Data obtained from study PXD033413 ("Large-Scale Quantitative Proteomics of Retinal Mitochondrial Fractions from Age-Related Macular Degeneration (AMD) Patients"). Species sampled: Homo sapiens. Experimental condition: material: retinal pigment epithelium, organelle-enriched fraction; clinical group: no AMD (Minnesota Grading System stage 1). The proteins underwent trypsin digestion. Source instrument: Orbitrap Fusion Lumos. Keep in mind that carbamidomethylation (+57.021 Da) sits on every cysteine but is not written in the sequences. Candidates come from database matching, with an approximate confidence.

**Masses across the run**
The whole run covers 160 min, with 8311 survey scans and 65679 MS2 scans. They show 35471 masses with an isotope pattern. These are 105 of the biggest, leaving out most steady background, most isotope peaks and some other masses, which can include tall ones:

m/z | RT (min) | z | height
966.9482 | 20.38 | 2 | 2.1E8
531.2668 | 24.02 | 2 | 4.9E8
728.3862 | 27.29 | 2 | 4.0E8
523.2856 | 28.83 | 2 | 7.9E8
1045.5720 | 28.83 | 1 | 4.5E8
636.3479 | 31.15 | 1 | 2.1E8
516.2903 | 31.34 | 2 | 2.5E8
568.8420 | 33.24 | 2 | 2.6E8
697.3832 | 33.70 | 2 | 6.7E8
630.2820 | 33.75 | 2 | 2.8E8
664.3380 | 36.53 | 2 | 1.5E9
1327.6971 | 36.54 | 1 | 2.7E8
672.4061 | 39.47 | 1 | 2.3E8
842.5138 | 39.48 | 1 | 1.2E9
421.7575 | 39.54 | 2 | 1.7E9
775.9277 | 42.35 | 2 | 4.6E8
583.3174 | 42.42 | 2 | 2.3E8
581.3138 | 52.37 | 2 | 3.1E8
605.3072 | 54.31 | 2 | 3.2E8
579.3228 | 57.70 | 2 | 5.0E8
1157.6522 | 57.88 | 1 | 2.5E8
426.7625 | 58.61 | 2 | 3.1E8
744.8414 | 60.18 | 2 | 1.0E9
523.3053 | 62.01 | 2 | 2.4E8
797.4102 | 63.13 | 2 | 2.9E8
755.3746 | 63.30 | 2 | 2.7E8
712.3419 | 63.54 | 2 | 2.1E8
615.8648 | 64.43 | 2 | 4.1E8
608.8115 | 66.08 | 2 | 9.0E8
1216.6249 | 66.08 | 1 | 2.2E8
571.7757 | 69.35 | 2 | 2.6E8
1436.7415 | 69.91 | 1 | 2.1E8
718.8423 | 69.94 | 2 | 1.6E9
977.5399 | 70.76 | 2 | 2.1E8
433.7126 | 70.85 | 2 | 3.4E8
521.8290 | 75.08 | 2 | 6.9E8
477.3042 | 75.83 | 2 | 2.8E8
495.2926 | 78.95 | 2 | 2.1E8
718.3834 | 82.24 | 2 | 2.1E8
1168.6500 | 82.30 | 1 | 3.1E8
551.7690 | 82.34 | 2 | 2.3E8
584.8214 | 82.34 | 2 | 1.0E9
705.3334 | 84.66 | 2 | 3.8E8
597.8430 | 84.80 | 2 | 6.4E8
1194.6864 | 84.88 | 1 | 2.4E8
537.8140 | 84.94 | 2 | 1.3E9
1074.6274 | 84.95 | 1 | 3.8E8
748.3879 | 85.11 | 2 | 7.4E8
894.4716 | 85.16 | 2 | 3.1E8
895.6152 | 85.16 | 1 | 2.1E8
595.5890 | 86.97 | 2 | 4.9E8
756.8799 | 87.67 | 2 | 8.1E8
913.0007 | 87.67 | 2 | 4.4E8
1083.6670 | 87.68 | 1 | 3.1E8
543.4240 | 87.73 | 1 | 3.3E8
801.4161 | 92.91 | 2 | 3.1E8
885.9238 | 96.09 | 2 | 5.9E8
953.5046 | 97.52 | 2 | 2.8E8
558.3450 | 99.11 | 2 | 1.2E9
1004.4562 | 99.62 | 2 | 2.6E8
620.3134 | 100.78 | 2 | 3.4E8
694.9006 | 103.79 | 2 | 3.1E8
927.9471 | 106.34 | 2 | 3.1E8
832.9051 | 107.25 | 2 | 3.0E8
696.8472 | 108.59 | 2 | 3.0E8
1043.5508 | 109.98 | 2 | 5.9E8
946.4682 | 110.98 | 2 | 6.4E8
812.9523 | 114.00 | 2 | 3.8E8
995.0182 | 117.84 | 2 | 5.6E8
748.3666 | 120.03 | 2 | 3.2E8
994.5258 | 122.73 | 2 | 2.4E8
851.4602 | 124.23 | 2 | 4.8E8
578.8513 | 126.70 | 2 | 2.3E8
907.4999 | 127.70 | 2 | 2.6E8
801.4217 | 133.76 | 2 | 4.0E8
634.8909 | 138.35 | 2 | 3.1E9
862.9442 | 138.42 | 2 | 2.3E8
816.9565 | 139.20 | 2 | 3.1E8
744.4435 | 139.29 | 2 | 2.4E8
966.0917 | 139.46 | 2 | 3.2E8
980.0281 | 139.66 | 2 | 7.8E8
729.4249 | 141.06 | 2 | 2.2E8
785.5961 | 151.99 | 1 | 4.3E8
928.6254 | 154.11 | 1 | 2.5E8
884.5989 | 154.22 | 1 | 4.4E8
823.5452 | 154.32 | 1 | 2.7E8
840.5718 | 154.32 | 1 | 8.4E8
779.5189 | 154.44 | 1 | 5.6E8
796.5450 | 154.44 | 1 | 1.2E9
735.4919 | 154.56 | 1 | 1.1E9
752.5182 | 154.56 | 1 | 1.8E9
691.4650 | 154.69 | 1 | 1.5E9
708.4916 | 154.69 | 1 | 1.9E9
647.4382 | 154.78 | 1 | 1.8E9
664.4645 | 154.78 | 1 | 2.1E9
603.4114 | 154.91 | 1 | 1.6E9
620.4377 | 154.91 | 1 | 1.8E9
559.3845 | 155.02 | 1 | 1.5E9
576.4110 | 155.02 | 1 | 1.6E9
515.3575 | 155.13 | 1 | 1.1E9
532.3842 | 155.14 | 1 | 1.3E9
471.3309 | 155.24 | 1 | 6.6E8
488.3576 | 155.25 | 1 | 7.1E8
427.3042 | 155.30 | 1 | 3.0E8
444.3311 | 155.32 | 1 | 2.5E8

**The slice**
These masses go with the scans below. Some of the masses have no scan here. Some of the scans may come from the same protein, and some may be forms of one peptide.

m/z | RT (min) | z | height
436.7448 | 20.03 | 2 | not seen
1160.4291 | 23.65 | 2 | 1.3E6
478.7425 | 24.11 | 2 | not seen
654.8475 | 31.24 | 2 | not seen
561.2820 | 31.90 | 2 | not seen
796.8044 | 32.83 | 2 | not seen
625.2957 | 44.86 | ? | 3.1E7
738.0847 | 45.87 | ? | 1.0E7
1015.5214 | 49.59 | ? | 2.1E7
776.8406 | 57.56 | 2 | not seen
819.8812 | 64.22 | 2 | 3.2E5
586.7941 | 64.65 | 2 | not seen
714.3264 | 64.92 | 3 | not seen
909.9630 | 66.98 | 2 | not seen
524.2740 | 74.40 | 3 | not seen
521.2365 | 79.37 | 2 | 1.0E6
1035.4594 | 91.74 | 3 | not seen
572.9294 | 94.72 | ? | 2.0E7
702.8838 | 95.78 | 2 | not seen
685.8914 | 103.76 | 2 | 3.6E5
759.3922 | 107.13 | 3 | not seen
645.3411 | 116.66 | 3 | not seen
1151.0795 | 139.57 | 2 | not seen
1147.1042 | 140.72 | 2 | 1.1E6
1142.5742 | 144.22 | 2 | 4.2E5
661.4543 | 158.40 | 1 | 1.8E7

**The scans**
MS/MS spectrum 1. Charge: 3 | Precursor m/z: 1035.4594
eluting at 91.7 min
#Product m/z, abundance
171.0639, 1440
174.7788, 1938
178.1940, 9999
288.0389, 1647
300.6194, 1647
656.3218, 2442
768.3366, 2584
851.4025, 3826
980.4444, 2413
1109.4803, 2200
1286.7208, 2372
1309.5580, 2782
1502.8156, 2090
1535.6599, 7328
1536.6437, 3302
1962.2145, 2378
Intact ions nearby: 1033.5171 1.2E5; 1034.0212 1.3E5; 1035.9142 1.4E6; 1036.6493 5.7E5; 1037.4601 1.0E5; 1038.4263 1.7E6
Interpreted peaks: 851.4025: y8 | 980.4444: y9 +E | 1109.4803: y10 +E | 1309.5580: y12 +AE | 1535.6599: y14 +PE | 768.3366: y14++ | 656.3218: b6
Suggested sequence: AEVQEVVWGEGAGAGEPEAEEEGDFVNSGR [60%]

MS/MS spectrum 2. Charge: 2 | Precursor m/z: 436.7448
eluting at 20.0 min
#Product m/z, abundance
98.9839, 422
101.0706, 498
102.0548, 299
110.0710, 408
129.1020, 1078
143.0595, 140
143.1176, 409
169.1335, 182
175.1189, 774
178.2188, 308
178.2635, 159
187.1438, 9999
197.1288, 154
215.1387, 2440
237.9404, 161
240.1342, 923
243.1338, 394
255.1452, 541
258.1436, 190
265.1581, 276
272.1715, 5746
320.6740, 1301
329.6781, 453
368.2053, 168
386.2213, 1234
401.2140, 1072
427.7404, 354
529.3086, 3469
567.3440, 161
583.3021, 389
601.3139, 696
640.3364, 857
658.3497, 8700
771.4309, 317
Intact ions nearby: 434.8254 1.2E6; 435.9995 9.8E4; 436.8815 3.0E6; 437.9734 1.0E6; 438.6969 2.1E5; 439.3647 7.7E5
Interpreted peaks: 175.1189: y1 +R | 272.1715: y2 +P | 401.2140: y3 +E | 529.3086: y4 +K | 265.1581: y4++ | 658.3497: y5 +E | 329.6781: y5++ | 771.4309: y6 +L | 386.2213: y6++ | 215.1387: b2 +TL | 601.3139: b5 +EKE | 255.1452: y2-NH3 | 640.3364: y5-H2O | 320.6740: y5-H2O++ | 197.1288: b2-H2O | 583.3021: b5-H2O | 187.1438: a2 | 427.7404: prec-H2O++ | 240.1342: int(EK-H2O) | 243.1338: int(LE) | 258.1436: int(EK) | 102.0548: imm E
Suggested sequence: TLEKEPR [99%]

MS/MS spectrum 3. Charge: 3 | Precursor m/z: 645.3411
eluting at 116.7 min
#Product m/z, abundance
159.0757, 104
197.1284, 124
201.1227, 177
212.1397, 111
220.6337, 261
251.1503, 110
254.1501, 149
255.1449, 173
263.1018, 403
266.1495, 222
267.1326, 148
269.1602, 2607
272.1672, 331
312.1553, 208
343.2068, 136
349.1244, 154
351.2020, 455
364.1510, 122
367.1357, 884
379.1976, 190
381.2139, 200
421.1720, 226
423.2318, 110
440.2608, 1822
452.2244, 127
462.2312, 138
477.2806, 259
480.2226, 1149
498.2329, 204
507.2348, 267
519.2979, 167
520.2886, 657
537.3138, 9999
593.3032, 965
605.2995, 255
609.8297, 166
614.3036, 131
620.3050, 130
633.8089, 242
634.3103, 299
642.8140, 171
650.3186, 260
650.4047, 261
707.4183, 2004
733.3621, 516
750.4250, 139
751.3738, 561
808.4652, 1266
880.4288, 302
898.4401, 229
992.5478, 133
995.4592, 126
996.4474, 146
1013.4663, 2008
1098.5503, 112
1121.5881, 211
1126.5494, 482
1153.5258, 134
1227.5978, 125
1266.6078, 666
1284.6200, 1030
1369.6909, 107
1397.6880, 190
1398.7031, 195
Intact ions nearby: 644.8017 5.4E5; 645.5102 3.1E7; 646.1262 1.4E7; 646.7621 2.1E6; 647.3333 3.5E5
Interpreted peaks: 343.2068: y3 +APR | 440.2608: y4 +P | 220.6337: y4++ | 537.3138: y5 +P | 269.1602: y5++ | 707.4183: y7 +GI | 808.4652: y8 +T | 367.1357: b3 +DNH | 480.2226: b4 +L | 593.3032: b5 +L | 650.3186: b6 +G | 751.3738: b7 +T | 898.4401: b8 +F | 1013.4663: b9 +D | 507.2348: b9++ | 1126.5494: b10 +L | 1227.5978: b11 +T | 614.3036: b11++ | 1284.6200: b12 +G | 642.8140: b12++ | 255.1449: y2-NH3 | 423.2318: y4-NH3 | 520.2886: y5-NH3 | 349.1244: b3-H2O | 733.3621: b7-H2O | 880.4288: b8-H2O | 995.4592: b9-H2O | 996.4474: b9-NH3 | 498.2329: b9-H2O++ | 605.2995: b11-H2O++ | 1266.6078: b12-H2O | 633.8089: b12-H2O++ | 452.2244: a4 | 1098.5503: a10 | 159.0757: int(GT) | 251.1503: int(HL) | 263.1018: int(FD) | 266.1495: int(PPA) | 364.1510: int(TFD) | 421.1720: int(GTFD) | 634.3103: b12-H2O++ 13C
Suggested sequence: DNHLLGTFDLTGIPPAPR [99%]

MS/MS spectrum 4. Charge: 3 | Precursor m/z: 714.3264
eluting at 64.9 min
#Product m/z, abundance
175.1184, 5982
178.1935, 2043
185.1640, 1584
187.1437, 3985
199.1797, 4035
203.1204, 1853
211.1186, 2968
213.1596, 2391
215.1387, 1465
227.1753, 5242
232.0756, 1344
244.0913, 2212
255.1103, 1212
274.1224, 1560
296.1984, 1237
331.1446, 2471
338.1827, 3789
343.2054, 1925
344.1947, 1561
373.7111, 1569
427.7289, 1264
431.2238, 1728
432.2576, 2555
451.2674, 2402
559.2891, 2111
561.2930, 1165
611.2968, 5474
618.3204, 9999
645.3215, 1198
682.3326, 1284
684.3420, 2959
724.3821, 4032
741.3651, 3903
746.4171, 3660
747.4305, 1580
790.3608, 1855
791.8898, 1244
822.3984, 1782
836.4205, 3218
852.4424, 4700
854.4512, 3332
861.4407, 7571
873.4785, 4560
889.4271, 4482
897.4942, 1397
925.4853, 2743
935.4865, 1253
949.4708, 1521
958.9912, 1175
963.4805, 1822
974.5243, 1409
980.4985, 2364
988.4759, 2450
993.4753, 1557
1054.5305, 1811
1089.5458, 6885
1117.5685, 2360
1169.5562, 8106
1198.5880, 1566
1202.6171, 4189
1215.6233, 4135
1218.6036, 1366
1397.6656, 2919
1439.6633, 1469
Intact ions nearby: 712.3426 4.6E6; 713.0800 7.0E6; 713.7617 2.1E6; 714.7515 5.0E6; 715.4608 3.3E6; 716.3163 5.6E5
Interpreted peaks: 175.1184: y1 +R | 338.1827: y2 +Y | 451.2674: y3 +L | 611.2968: y4 +C | 724.3821: y5 +L | 852.4424: y6 +Q | 980.4985: y7 +Q | 1439.6633: y12 | 963.4805: y7-NH3 | 255.1103: b3-H2O
Suggested sequence: GTNVCAVANGGCQQLCLYR [90%]
Probably mixed in: ARPFPDGLAEDIDKGEVSAR/3 at m/z 715.03, with 432.2576: y4 | 618.3204: y6 | 741.3651: b7 | 746.4171: y7 | 854.4512: b8 | 861.4407: y8 | 925.4853: b9 | 974.5243: y9 | 1054.5305: b10 | 1169.5562: b11 | 1218.6036: y11 | 1397.6656: b13

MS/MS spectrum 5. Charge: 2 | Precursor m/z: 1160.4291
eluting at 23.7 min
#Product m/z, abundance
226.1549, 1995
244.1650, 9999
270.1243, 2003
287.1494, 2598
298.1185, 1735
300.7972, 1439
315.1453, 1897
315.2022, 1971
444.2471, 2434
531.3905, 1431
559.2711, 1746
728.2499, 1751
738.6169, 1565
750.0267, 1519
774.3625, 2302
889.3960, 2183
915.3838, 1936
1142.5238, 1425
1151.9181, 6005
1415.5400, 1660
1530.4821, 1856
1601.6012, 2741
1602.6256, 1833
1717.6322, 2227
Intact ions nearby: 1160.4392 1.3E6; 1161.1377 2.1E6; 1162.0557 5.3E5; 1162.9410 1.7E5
Interpreted peaks: 244.1650: y2 +PK | 315.2022: y3 +A | 444.2471: y4 +E | 559.2711: y5 +D | 774.3625: y7 +QS | 889.3960: y8 +D | 1415.5400: y12 | 1601.6012: y14 +GE | 315.1453: b2 +QW | 226.1549: y2-H2O | 298.1185: b2-NH3 | 287.1494: a2 | 1151.9181: prec-NH3++
Suggested sequence: QWECDGENDCHDQSDEAPK [99%]

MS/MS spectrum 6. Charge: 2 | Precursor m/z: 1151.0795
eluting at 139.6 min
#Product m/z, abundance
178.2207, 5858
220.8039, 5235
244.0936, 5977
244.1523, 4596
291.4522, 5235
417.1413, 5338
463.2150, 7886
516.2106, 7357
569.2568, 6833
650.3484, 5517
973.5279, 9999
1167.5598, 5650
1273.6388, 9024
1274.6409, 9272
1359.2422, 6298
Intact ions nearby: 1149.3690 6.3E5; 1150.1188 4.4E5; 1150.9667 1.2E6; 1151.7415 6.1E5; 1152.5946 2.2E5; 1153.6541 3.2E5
Interpreted peaks: 463.2150: y4 | 973.5279: y9 | 1273.6388: y12 +GQD | 569.2568: b5-NH3 | 1274.6409: y12 13C
Suggested sequence: QTLDQLSEIGQDVGQLLDNSK [60%]

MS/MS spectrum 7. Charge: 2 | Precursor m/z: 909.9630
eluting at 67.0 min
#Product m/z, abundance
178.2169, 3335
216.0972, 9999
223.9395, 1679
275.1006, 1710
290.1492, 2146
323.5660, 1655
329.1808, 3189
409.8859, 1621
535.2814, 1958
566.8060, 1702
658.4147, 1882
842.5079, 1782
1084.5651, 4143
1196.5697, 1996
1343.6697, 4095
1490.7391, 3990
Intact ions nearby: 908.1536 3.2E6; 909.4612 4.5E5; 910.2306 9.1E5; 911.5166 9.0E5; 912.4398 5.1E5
Interpreted peaks: 658.4147: y6 | 1084.5651: y10 | 1343.6697: y13 +STA | 1490.7391: y14 +F | 216.0972: b2 +SQ | 329.1808: b3 +I
Suggested sequence: SQIFSTASD(-h2o)NQPTVTIK [30%]; or SQIFSTAS(-h2o)DNQPTVTIK [5%]

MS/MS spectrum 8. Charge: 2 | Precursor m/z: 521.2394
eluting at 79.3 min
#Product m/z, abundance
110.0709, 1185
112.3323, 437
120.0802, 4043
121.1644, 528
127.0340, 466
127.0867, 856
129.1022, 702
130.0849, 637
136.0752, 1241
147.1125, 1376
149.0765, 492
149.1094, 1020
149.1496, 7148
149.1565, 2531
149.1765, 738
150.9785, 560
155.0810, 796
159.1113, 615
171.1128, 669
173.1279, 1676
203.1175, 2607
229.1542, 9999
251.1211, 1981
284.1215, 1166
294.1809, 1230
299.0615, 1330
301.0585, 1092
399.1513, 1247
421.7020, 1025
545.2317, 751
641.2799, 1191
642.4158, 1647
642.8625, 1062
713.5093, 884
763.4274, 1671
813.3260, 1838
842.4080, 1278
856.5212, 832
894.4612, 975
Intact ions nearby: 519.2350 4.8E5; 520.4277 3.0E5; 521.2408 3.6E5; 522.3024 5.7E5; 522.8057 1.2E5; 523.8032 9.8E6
Interpreted peaks: 229.1542: y2 +PL | 155.0810: b2 +GP | 284.1215: b3 +E | 399.1513: b4 +D | 641.2799: b6 +EI | 813.3260: b8 +GD | 127.0867: a2
Suggested sequence: GPEDEIGDPL [99%]

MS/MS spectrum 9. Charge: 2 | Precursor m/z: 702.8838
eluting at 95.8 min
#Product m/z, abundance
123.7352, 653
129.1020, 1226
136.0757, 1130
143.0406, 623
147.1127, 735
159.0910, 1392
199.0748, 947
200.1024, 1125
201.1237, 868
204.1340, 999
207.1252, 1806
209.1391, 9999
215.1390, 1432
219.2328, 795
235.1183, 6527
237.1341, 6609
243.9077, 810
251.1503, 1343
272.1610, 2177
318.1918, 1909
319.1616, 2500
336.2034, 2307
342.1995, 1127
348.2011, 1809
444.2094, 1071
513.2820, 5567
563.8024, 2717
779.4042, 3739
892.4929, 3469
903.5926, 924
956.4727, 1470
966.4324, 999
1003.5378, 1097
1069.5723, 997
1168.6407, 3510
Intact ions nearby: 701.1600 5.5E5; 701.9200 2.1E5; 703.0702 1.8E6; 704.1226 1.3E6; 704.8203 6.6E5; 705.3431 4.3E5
Interpreted peaks: 513.2820: y4 | 956.4727: y8 | 1069.5723: y9 +L | 1168.6407: y10 +V | 237.1341: b2 +HV | 336.2034: b3 +V | 779.4042: b7 | 892.4929: b8 +I | 563.8024: b10++ +PH | 318.1918: b3-H2O | 209.1391: a2 | 201.1237: int(LS) | 207.1252: int(PH-CO) | 235.1183: int(PH) | 251.1503: int(HI) | 348.2011: int(IPH) | 444.2094: int(LSQD)
Suggested sequence: HVVLSQDIPHIF [99%]

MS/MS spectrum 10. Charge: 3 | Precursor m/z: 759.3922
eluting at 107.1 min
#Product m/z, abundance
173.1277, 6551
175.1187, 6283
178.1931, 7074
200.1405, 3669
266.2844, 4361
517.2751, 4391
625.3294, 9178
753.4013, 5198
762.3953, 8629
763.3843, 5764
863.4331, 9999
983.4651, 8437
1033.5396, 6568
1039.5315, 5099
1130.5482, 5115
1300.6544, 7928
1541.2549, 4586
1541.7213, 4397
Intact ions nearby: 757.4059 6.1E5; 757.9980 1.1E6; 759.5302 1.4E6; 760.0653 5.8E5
Interpreted peaks: 175.1187: y1 +R | 625.3294: y5 | 762.3953: y6 +H | 863.4331: y7 +T | 1033.5396: y9 +GL | 517.2751: y9++ | 1130.5482: b10 | 1300.6544: b12 +LG | 173.1277: a2
Suggested sequence: SLDGLRPDEFLGLTHTYSVR [90%]

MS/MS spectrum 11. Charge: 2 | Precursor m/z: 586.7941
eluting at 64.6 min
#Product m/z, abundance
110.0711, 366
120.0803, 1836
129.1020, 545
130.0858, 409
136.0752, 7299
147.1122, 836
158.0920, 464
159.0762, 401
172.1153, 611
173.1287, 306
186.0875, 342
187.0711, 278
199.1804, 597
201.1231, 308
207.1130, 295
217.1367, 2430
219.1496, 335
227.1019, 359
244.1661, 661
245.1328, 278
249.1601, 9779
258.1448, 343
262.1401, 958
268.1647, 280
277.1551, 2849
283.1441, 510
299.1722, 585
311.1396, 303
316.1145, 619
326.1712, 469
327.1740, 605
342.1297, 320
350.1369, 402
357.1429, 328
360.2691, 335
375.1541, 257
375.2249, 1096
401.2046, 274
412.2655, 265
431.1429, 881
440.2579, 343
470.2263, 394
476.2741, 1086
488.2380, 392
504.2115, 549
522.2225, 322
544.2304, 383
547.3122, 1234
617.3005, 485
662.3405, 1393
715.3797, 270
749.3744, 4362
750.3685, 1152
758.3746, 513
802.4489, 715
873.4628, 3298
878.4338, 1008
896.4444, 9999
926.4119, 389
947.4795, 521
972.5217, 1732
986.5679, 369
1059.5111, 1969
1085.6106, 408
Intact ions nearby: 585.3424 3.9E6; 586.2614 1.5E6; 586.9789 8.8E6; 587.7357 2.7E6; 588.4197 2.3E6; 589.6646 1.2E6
Interpreted peaks: 147.1122: y1 +K | 262.1401: y2 +D | 375.2249: y3 +L | 476.2741: y4 +T | 547.3122: y5 +A | 662.3405: y6 +D | 749.3744: y7 +S | 896.4444: y8 +F | 1059.5111: y9 +Y | 277.1551: b2 +LY | 129.1020: y1-H2O | 130.0858: y1-NH3 | 878.4338: y8-H2O | 249.1601: a2 | 159.0762: int(DA-CO) | 187.0711: int(DA) | 283.1441: int(YF-CO) | 311.1396: int(YF) | 350.1369: int(FSD) | 375.1541: int(SDAT) | 401.2046: int(DATL) | 120.0803: imm F | 136.0752: imm Y
Suggested sequence: LYFSDATLDK [99%]

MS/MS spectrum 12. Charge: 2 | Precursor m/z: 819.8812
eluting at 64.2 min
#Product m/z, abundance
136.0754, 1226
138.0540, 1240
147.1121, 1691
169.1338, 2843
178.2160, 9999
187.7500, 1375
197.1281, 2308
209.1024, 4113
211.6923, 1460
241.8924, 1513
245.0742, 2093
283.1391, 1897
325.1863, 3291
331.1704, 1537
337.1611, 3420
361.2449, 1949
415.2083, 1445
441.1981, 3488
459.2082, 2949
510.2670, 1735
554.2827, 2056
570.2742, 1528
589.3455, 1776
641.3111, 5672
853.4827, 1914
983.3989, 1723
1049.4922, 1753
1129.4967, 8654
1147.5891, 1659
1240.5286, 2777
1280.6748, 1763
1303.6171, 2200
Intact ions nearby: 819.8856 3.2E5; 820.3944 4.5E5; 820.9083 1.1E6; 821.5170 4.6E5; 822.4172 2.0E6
Interpreted peaks: 147.1121: y1 +K | 415.2083: y3 +HM | 641.3111: y5 +PE | 1129.4967: y9 | 283.1391: b3 +NAP | 510.2670: b5 +VQ | 1240.5286: y10-NH3 | 325.1863: int(PVQ)
Suggested sequence: NAPVQPFEDPEHMK [85%]

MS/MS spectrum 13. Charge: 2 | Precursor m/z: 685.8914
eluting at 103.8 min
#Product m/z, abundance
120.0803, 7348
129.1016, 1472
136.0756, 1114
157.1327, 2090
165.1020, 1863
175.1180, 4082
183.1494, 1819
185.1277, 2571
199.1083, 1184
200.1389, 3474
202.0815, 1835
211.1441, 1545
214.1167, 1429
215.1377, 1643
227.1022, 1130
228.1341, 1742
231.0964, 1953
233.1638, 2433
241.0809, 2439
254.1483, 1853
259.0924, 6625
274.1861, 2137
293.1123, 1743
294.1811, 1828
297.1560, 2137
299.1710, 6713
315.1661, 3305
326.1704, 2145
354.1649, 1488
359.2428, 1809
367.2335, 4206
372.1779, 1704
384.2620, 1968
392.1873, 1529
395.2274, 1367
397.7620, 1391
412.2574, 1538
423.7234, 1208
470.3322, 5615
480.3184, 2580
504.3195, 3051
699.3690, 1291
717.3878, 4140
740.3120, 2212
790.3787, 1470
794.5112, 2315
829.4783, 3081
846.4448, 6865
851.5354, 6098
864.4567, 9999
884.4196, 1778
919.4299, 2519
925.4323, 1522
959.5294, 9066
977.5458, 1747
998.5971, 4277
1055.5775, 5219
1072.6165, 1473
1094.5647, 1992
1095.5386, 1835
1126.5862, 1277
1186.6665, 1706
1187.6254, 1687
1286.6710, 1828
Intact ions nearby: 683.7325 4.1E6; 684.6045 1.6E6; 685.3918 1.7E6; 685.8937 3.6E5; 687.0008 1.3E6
Interpreted peaks: none made
Suggested sequence: no peptide assigned

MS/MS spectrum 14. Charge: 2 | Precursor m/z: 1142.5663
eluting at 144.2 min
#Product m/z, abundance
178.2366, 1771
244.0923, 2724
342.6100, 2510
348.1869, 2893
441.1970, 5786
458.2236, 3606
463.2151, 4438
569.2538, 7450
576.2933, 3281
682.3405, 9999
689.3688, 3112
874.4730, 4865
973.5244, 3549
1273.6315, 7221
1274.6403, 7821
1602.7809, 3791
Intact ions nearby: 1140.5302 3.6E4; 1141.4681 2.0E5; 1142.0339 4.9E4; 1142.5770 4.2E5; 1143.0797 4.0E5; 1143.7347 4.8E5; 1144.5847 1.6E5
Interpreted peaks: 348.1869: y3 +NSK | 463.2151: y4 +D | 576.2933: y5 +L | 874.4730: y8 +GQL | 973.5244: y9 +V | 1273.6315: y12 +GQD | 1602.7809: y15 +SEI | 441.1970: b4 | 569.2538: b5 +Q | 682.3405: b6 +L | 244.0923: int(DQ) | 458.2236: int(TLDQ) | 1274.6403: y12 13C
Suggested sequence: (pyro)-QTLDQLSEIGQDVGQLLDNSK [90%]

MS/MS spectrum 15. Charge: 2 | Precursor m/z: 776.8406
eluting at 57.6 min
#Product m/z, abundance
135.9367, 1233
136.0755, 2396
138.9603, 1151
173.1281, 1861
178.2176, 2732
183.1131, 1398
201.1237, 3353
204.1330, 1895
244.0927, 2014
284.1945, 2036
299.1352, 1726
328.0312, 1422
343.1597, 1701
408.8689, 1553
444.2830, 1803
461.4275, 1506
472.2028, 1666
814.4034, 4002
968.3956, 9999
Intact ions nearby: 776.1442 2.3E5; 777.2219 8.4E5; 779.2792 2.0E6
Interpreted peaks: 968.3956: y8 | 343.1597: b3 +DLN | 472.2028: b4 +E | 201.1237: a2 | 244.0927: int(NE) | 136.0755: imm Y
Suggested sequence: DLNELPEYSDDSR [90%]

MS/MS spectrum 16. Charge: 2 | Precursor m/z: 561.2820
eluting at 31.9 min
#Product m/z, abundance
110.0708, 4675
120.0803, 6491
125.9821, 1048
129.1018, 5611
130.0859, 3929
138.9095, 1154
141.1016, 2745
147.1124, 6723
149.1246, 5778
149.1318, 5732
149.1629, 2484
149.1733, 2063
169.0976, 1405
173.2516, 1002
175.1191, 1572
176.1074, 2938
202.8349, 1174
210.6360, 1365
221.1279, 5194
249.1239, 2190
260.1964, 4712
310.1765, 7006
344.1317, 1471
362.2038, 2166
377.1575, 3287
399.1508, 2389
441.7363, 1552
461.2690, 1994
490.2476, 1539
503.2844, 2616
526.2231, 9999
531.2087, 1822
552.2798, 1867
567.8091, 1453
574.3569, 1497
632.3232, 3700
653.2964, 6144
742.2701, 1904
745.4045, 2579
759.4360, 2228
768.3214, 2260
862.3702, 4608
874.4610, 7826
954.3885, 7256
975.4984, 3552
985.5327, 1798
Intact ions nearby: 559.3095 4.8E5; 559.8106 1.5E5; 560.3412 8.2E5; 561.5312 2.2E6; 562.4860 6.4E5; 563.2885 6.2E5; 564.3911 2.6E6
Interpreted peaks: 147.1124: y1 +K | 260.1964: y2 +L | 503.2844: y4 +NE | 632.3232: y5 +E | 745.4045: y6 +L | 441.7363: y7++ +H | 377.1575: b3 +(pyro)-QQH | 490.2476: b4 +L | 862.3702: b7 +ENE | 129.1018: y1-H2O | 130.0859: y1-NH3 | 552.2798: prec-H2O++ | 110.0708: imm H
Suggested sequence: (pyro)-QQHLENELK [99%]

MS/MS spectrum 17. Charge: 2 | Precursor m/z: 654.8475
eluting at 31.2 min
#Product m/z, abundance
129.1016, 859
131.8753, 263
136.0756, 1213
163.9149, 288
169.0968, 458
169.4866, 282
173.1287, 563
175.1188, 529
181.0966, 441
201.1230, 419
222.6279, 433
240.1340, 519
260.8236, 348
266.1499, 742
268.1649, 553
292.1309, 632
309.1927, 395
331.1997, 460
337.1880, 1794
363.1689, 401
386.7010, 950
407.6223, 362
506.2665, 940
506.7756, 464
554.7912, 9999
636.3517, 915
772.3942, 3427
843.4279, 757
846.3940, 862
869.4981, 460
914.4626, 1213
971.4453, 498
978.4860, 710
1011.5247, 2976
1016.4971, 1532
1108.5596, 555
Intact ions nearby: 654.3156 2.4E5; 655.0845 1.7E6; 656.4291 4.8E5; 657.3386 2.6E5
Interpreted peaks: 175.1188: y1 +R | 772.3942: y7 | 386.7010: y7++ | 843.4279: y8 +A | 914.4626: y9 +A | 1011.5247: y10 +P | 506.2665: y10++ | 1108.5596: y11 +P | 554.7912: y11++ | 201.1230: b2 +SL | 173.1287: a2 | 169.0968: int(PA) | 240.1340: int(PAA) | 266.1499: int(PPA) | 337.1880: int(PPAA)
Suggested sequence: SLPPAAPPTTSNR [99%]

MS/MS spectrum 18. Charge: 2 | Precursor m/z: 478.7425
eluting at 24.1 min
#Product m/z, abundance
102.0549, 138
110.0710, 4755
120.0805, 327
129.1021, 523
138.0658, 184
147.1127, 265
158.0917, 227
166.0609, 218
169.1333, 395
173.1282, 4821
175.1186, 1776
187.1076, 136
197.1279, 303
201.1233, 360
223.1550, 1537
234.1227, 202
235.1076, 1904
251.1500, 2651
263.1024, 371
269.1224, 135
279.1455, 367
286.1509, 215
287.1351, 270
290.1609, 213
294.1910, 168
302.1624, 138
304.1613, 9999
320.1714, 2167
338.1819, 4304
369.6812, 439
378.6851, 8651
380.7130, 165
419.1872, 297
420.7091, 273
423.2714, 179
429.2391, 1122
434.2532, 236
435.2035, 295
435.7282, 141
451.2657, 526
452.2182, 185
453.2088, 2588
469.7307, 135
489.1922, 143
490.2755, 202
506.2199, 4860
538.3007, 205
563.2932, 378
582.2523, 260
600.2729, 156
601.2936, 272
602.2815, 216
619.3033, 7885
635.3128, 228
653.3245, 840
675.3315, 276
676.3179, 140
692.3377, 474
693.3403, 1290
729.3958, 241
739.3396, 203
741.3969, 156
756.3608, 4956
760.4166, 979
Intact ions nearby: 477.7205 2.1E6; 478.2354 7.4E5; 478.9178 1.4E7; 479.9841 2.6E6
Interpreted peaks: 175.1186: y1 +R | 304.1613: y2 +E | 419.1872: y3 +D | 506.2199: y4 +S | 619.3033: y5 +L | 756.3608: y6 +H | 378.6851: y6++ | 201.1233: b2 +SI | 338.1819: b3 +H | 451.2657: b4 +L | 538.3007: b5 +S | 653.3245: b6 +D | 158.0917: y1-NH3 | 286.1509: y2-H2O | 287.1351: y2-NH3 | 489.1922: y4-NH3 | 601.2936: y5-H2O | 602.2815: y5-NH3 | 739.3396: y6-NH3 | 369.6812: y6-H2O++ | 320.1714: b3-H2O | 635.3128: b6-H2O | 173.1282: a2 | 423.2714: a4 | 223.1550: int(IH-CO) | 251.1500: int(IH) | 453.2088: int(HLSD) | 102.0549: imm E | 110.0710: imm H
Suggested sequence: SIHLSDER [99%]

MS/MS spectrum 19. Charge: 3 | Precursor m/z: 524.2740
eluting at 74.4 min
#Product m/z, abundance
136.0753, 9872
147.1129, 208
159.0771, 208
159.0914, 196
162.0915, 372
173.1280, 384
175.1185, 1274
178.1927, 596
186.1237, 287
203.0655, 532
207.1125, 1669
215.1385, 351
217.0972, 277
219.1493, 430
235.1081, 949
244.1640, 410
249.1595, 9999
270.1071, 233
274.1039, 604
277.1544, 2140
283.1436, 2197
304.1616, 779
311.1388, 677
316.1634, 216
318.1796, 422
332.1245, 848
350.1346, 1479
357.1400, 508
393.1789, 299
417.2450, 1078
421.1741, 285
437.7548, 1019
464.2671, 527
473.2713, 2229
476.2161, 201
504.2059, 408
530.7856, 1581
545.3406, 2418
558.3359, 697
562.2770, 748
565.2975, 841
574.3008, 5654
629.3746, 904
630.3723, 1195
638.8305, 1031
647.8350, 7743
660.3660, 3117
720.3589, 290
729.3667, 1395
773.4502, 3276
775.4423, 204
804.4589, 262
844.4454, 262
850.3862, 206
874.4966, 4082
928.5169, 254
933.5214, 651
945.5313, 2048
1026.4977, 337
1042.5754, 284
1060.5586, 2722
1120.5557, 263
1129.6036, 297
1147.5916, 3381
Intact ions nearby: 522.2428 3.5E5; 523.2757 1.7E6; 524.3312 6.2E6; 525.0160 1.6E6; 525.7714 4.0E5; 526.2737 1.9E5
Against scan 11, the neutral mass is about 398.23 Da heavier. Recurring here: scan 11's b2. Moved by the same mass: that scan's y1 to 545.3406 (y4 here), y2 to 660.3660 (y5 here), y3 to 773.4502 (y6 here), y4 to 874.4966 (y7 here), y5 to 945.5313 (y8 here).
Interpreted peaks: 175.1185: y1 +R | 304.1616: y2 +E | 417.2450: y3 +I | 545.3406: y4 +K | 660.3660: y5 +D | 773.4502: y6 +L | 874.4966: y7 +T | 437.7548: y7++ | 945.5313: y8 +A | 473.2713: y8++ | 1060.5586: y9 +D | 530.7856: y9++ | 1147.5916: y10 +S | 574.3008: y10++ | 647.8350: y11++ +F | 729.3667: y12++ +Y | 277.1544: b2 +LY | 928.5169: y8-NH3 | 464.2671: y8-H2O++ | 565.2975: y10-H2O++ | 638.8305: y11-H2O++ | 720.3589: y12-H2O++ | 249.1595: a2 | 203.0655: int(SD) | 207.1125: int(FS-CO) | 215.1385: int(TL) | 217.0972: int(FS-H2O) | 235.1081: int(FS) | 274.1039: int(SDA) | 283.1436: int(YF-CO) | 311.1388: int(YF) | 332.1245: int(FSD-H2O) | 350.1346: int(FSD) | 421.1741: int(FSDA) | 136.0753: imm Y
Suggested sequence: LYFSDATLDKIER [99%]

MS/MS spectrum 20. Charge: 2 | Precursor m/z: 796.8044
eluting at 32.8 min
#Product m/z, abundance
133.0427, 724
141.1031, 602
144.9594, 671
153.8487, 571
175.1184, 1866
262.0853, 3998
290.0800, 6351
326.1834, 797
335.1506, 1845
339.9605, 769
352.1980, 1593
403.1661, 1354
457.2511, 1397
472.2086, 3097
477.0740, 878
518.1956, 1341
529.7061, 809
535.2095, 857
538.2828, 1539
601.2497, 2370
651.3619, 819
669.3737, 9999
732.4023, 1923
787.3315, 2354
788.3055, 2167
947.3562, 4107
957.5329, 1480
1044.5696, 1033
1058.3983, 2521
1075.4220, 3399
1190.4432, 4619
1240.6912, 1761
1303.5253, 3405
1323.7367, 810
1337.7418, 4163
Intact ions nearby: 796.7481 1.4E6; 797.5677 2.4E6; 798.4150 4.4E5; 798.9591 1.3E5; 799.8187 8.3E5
Interpreted peaks: 175.1184: y1 +R | 335.1506: y2 +C | 472.2086: y3 +H | 601.2497: y4 +E | 787.3315: y5 +W | 947.3562: y6 +C | 1075.4220: y7 +Q | 1190.4432: y8 +D | 1303.5253: y9 +L | 290.0800: b2 +CE | 403.1661: b3 +L | 518.1956: b4 +D | 1058.3983: y7-NH3 | 529.7061: y7-NH3++ | 133.0427: a1 | 262.0853: a2 | 788.3055: prec-NH3++
Suggested sequence: CELDQCWEHCR [99%]

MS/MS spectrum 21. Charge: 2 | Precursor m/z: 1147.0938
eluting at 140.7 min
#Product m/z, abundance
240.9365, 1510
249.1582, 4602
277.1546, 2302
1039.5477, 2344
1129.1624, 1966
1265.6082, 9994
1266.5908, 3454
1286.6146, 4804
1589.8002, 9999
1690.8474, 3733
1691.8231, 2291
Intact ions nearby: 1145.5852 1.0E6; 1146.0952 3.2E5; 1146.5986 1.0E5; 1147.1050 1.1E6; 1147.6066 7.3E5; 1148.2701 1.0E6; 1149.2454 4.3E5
Interpreted peaks: 1265.6082: y11 | 1589.8002: y14 +PNL | 1690.8474: y15 +T | 277.1546: b2 +YI | 249.1582: a2
Suggested sequence: YILNVTPNLPNLFENAGEFK [60%]

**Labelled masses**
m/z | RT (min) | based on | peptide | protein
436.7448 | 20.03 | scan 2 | TLEKEPR | PRXL2A
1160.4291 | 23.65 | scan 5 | QWECDGENDCHDQSDEAPK | LRP1
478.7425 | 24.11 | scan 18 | SIHLSDER | LRP1
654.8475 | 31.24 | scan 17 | SLPPAAPPTTSNR | LRP1
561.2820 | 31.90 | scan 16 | (pyro)-QQHLENELK | UTRN
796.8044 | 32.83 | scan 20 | CELDQCWEHCR | LRP1
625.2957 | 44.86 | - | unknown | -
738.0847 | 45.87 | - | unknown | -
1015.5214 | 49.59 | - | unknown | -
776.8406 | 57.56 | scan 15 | DLNELPEYSDDSR | KATNIP
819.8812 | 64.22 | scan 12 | NAPVQPFEDPEHMK | LRP1
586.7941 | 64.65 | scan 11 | LYFSDATLDK | LRP1
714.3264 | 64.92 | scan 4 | GTNVCAVANGGCQQLCLYR | LRP1
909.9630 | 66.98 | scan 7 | SQIFSTASD(-h2o)NQPTVTIK (only a guess) | HSPA5, if the peptide is right
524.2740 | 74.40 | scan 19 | LYFSDATLDKIER | LRP1
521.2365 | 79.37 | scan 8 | GPEDEIGDPL | LRP1
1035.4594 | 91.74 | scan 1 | AEVQEVVWGEGAGAGEPEAEEEGDFVNSGR (uncertain) | SLC12A9, if the peptide is right
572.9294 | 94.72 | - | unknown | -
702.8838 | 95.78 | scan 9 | HVVLSQDIPHIF | LRP1
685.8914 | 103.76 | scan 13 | unknown | -
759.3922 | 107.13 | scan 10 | SLDGLRPDEFLGLTHTYSVR | TM9SF1
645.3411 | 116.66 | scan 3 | DNHLLGTFDLTGIPPAPR | HSPA5
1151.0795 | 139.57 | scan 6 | QTLDQLSEIGQDVGQLLDNSK (uncertain) | UTRN, if the peptide is right
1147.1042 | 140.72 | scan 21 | YILNVTPNLPNLFENAGEFK (uncertain) | DUSP6, if the peptide is right
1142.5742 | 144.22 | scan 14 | (pyro)-QTLDQLSEIGQDVGQLLDNSK | UTRN
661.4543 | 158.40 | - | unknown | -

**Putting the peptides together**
- Scans 4, 5, 8, 9, 11, 12, 17, 18, 19 and 20: 10 peptides of Prolow-density lipoprotein receptor-related protein 1 (LRP1, Q07954). These scans cover residues 2155-2173, 2211-2218, 2221-2234, 2391-2403, 2875-2893, 3224-3235, 3928-3940, 4231-4241 and 4534-4543 of its 4544 residues.
- Scans 14 and 16: 2 peptides of Utrophin (UTRN, P46939). These scans cover residues 585-605 and 897-905 of its 3433 residues. Scan 6 may belong here too.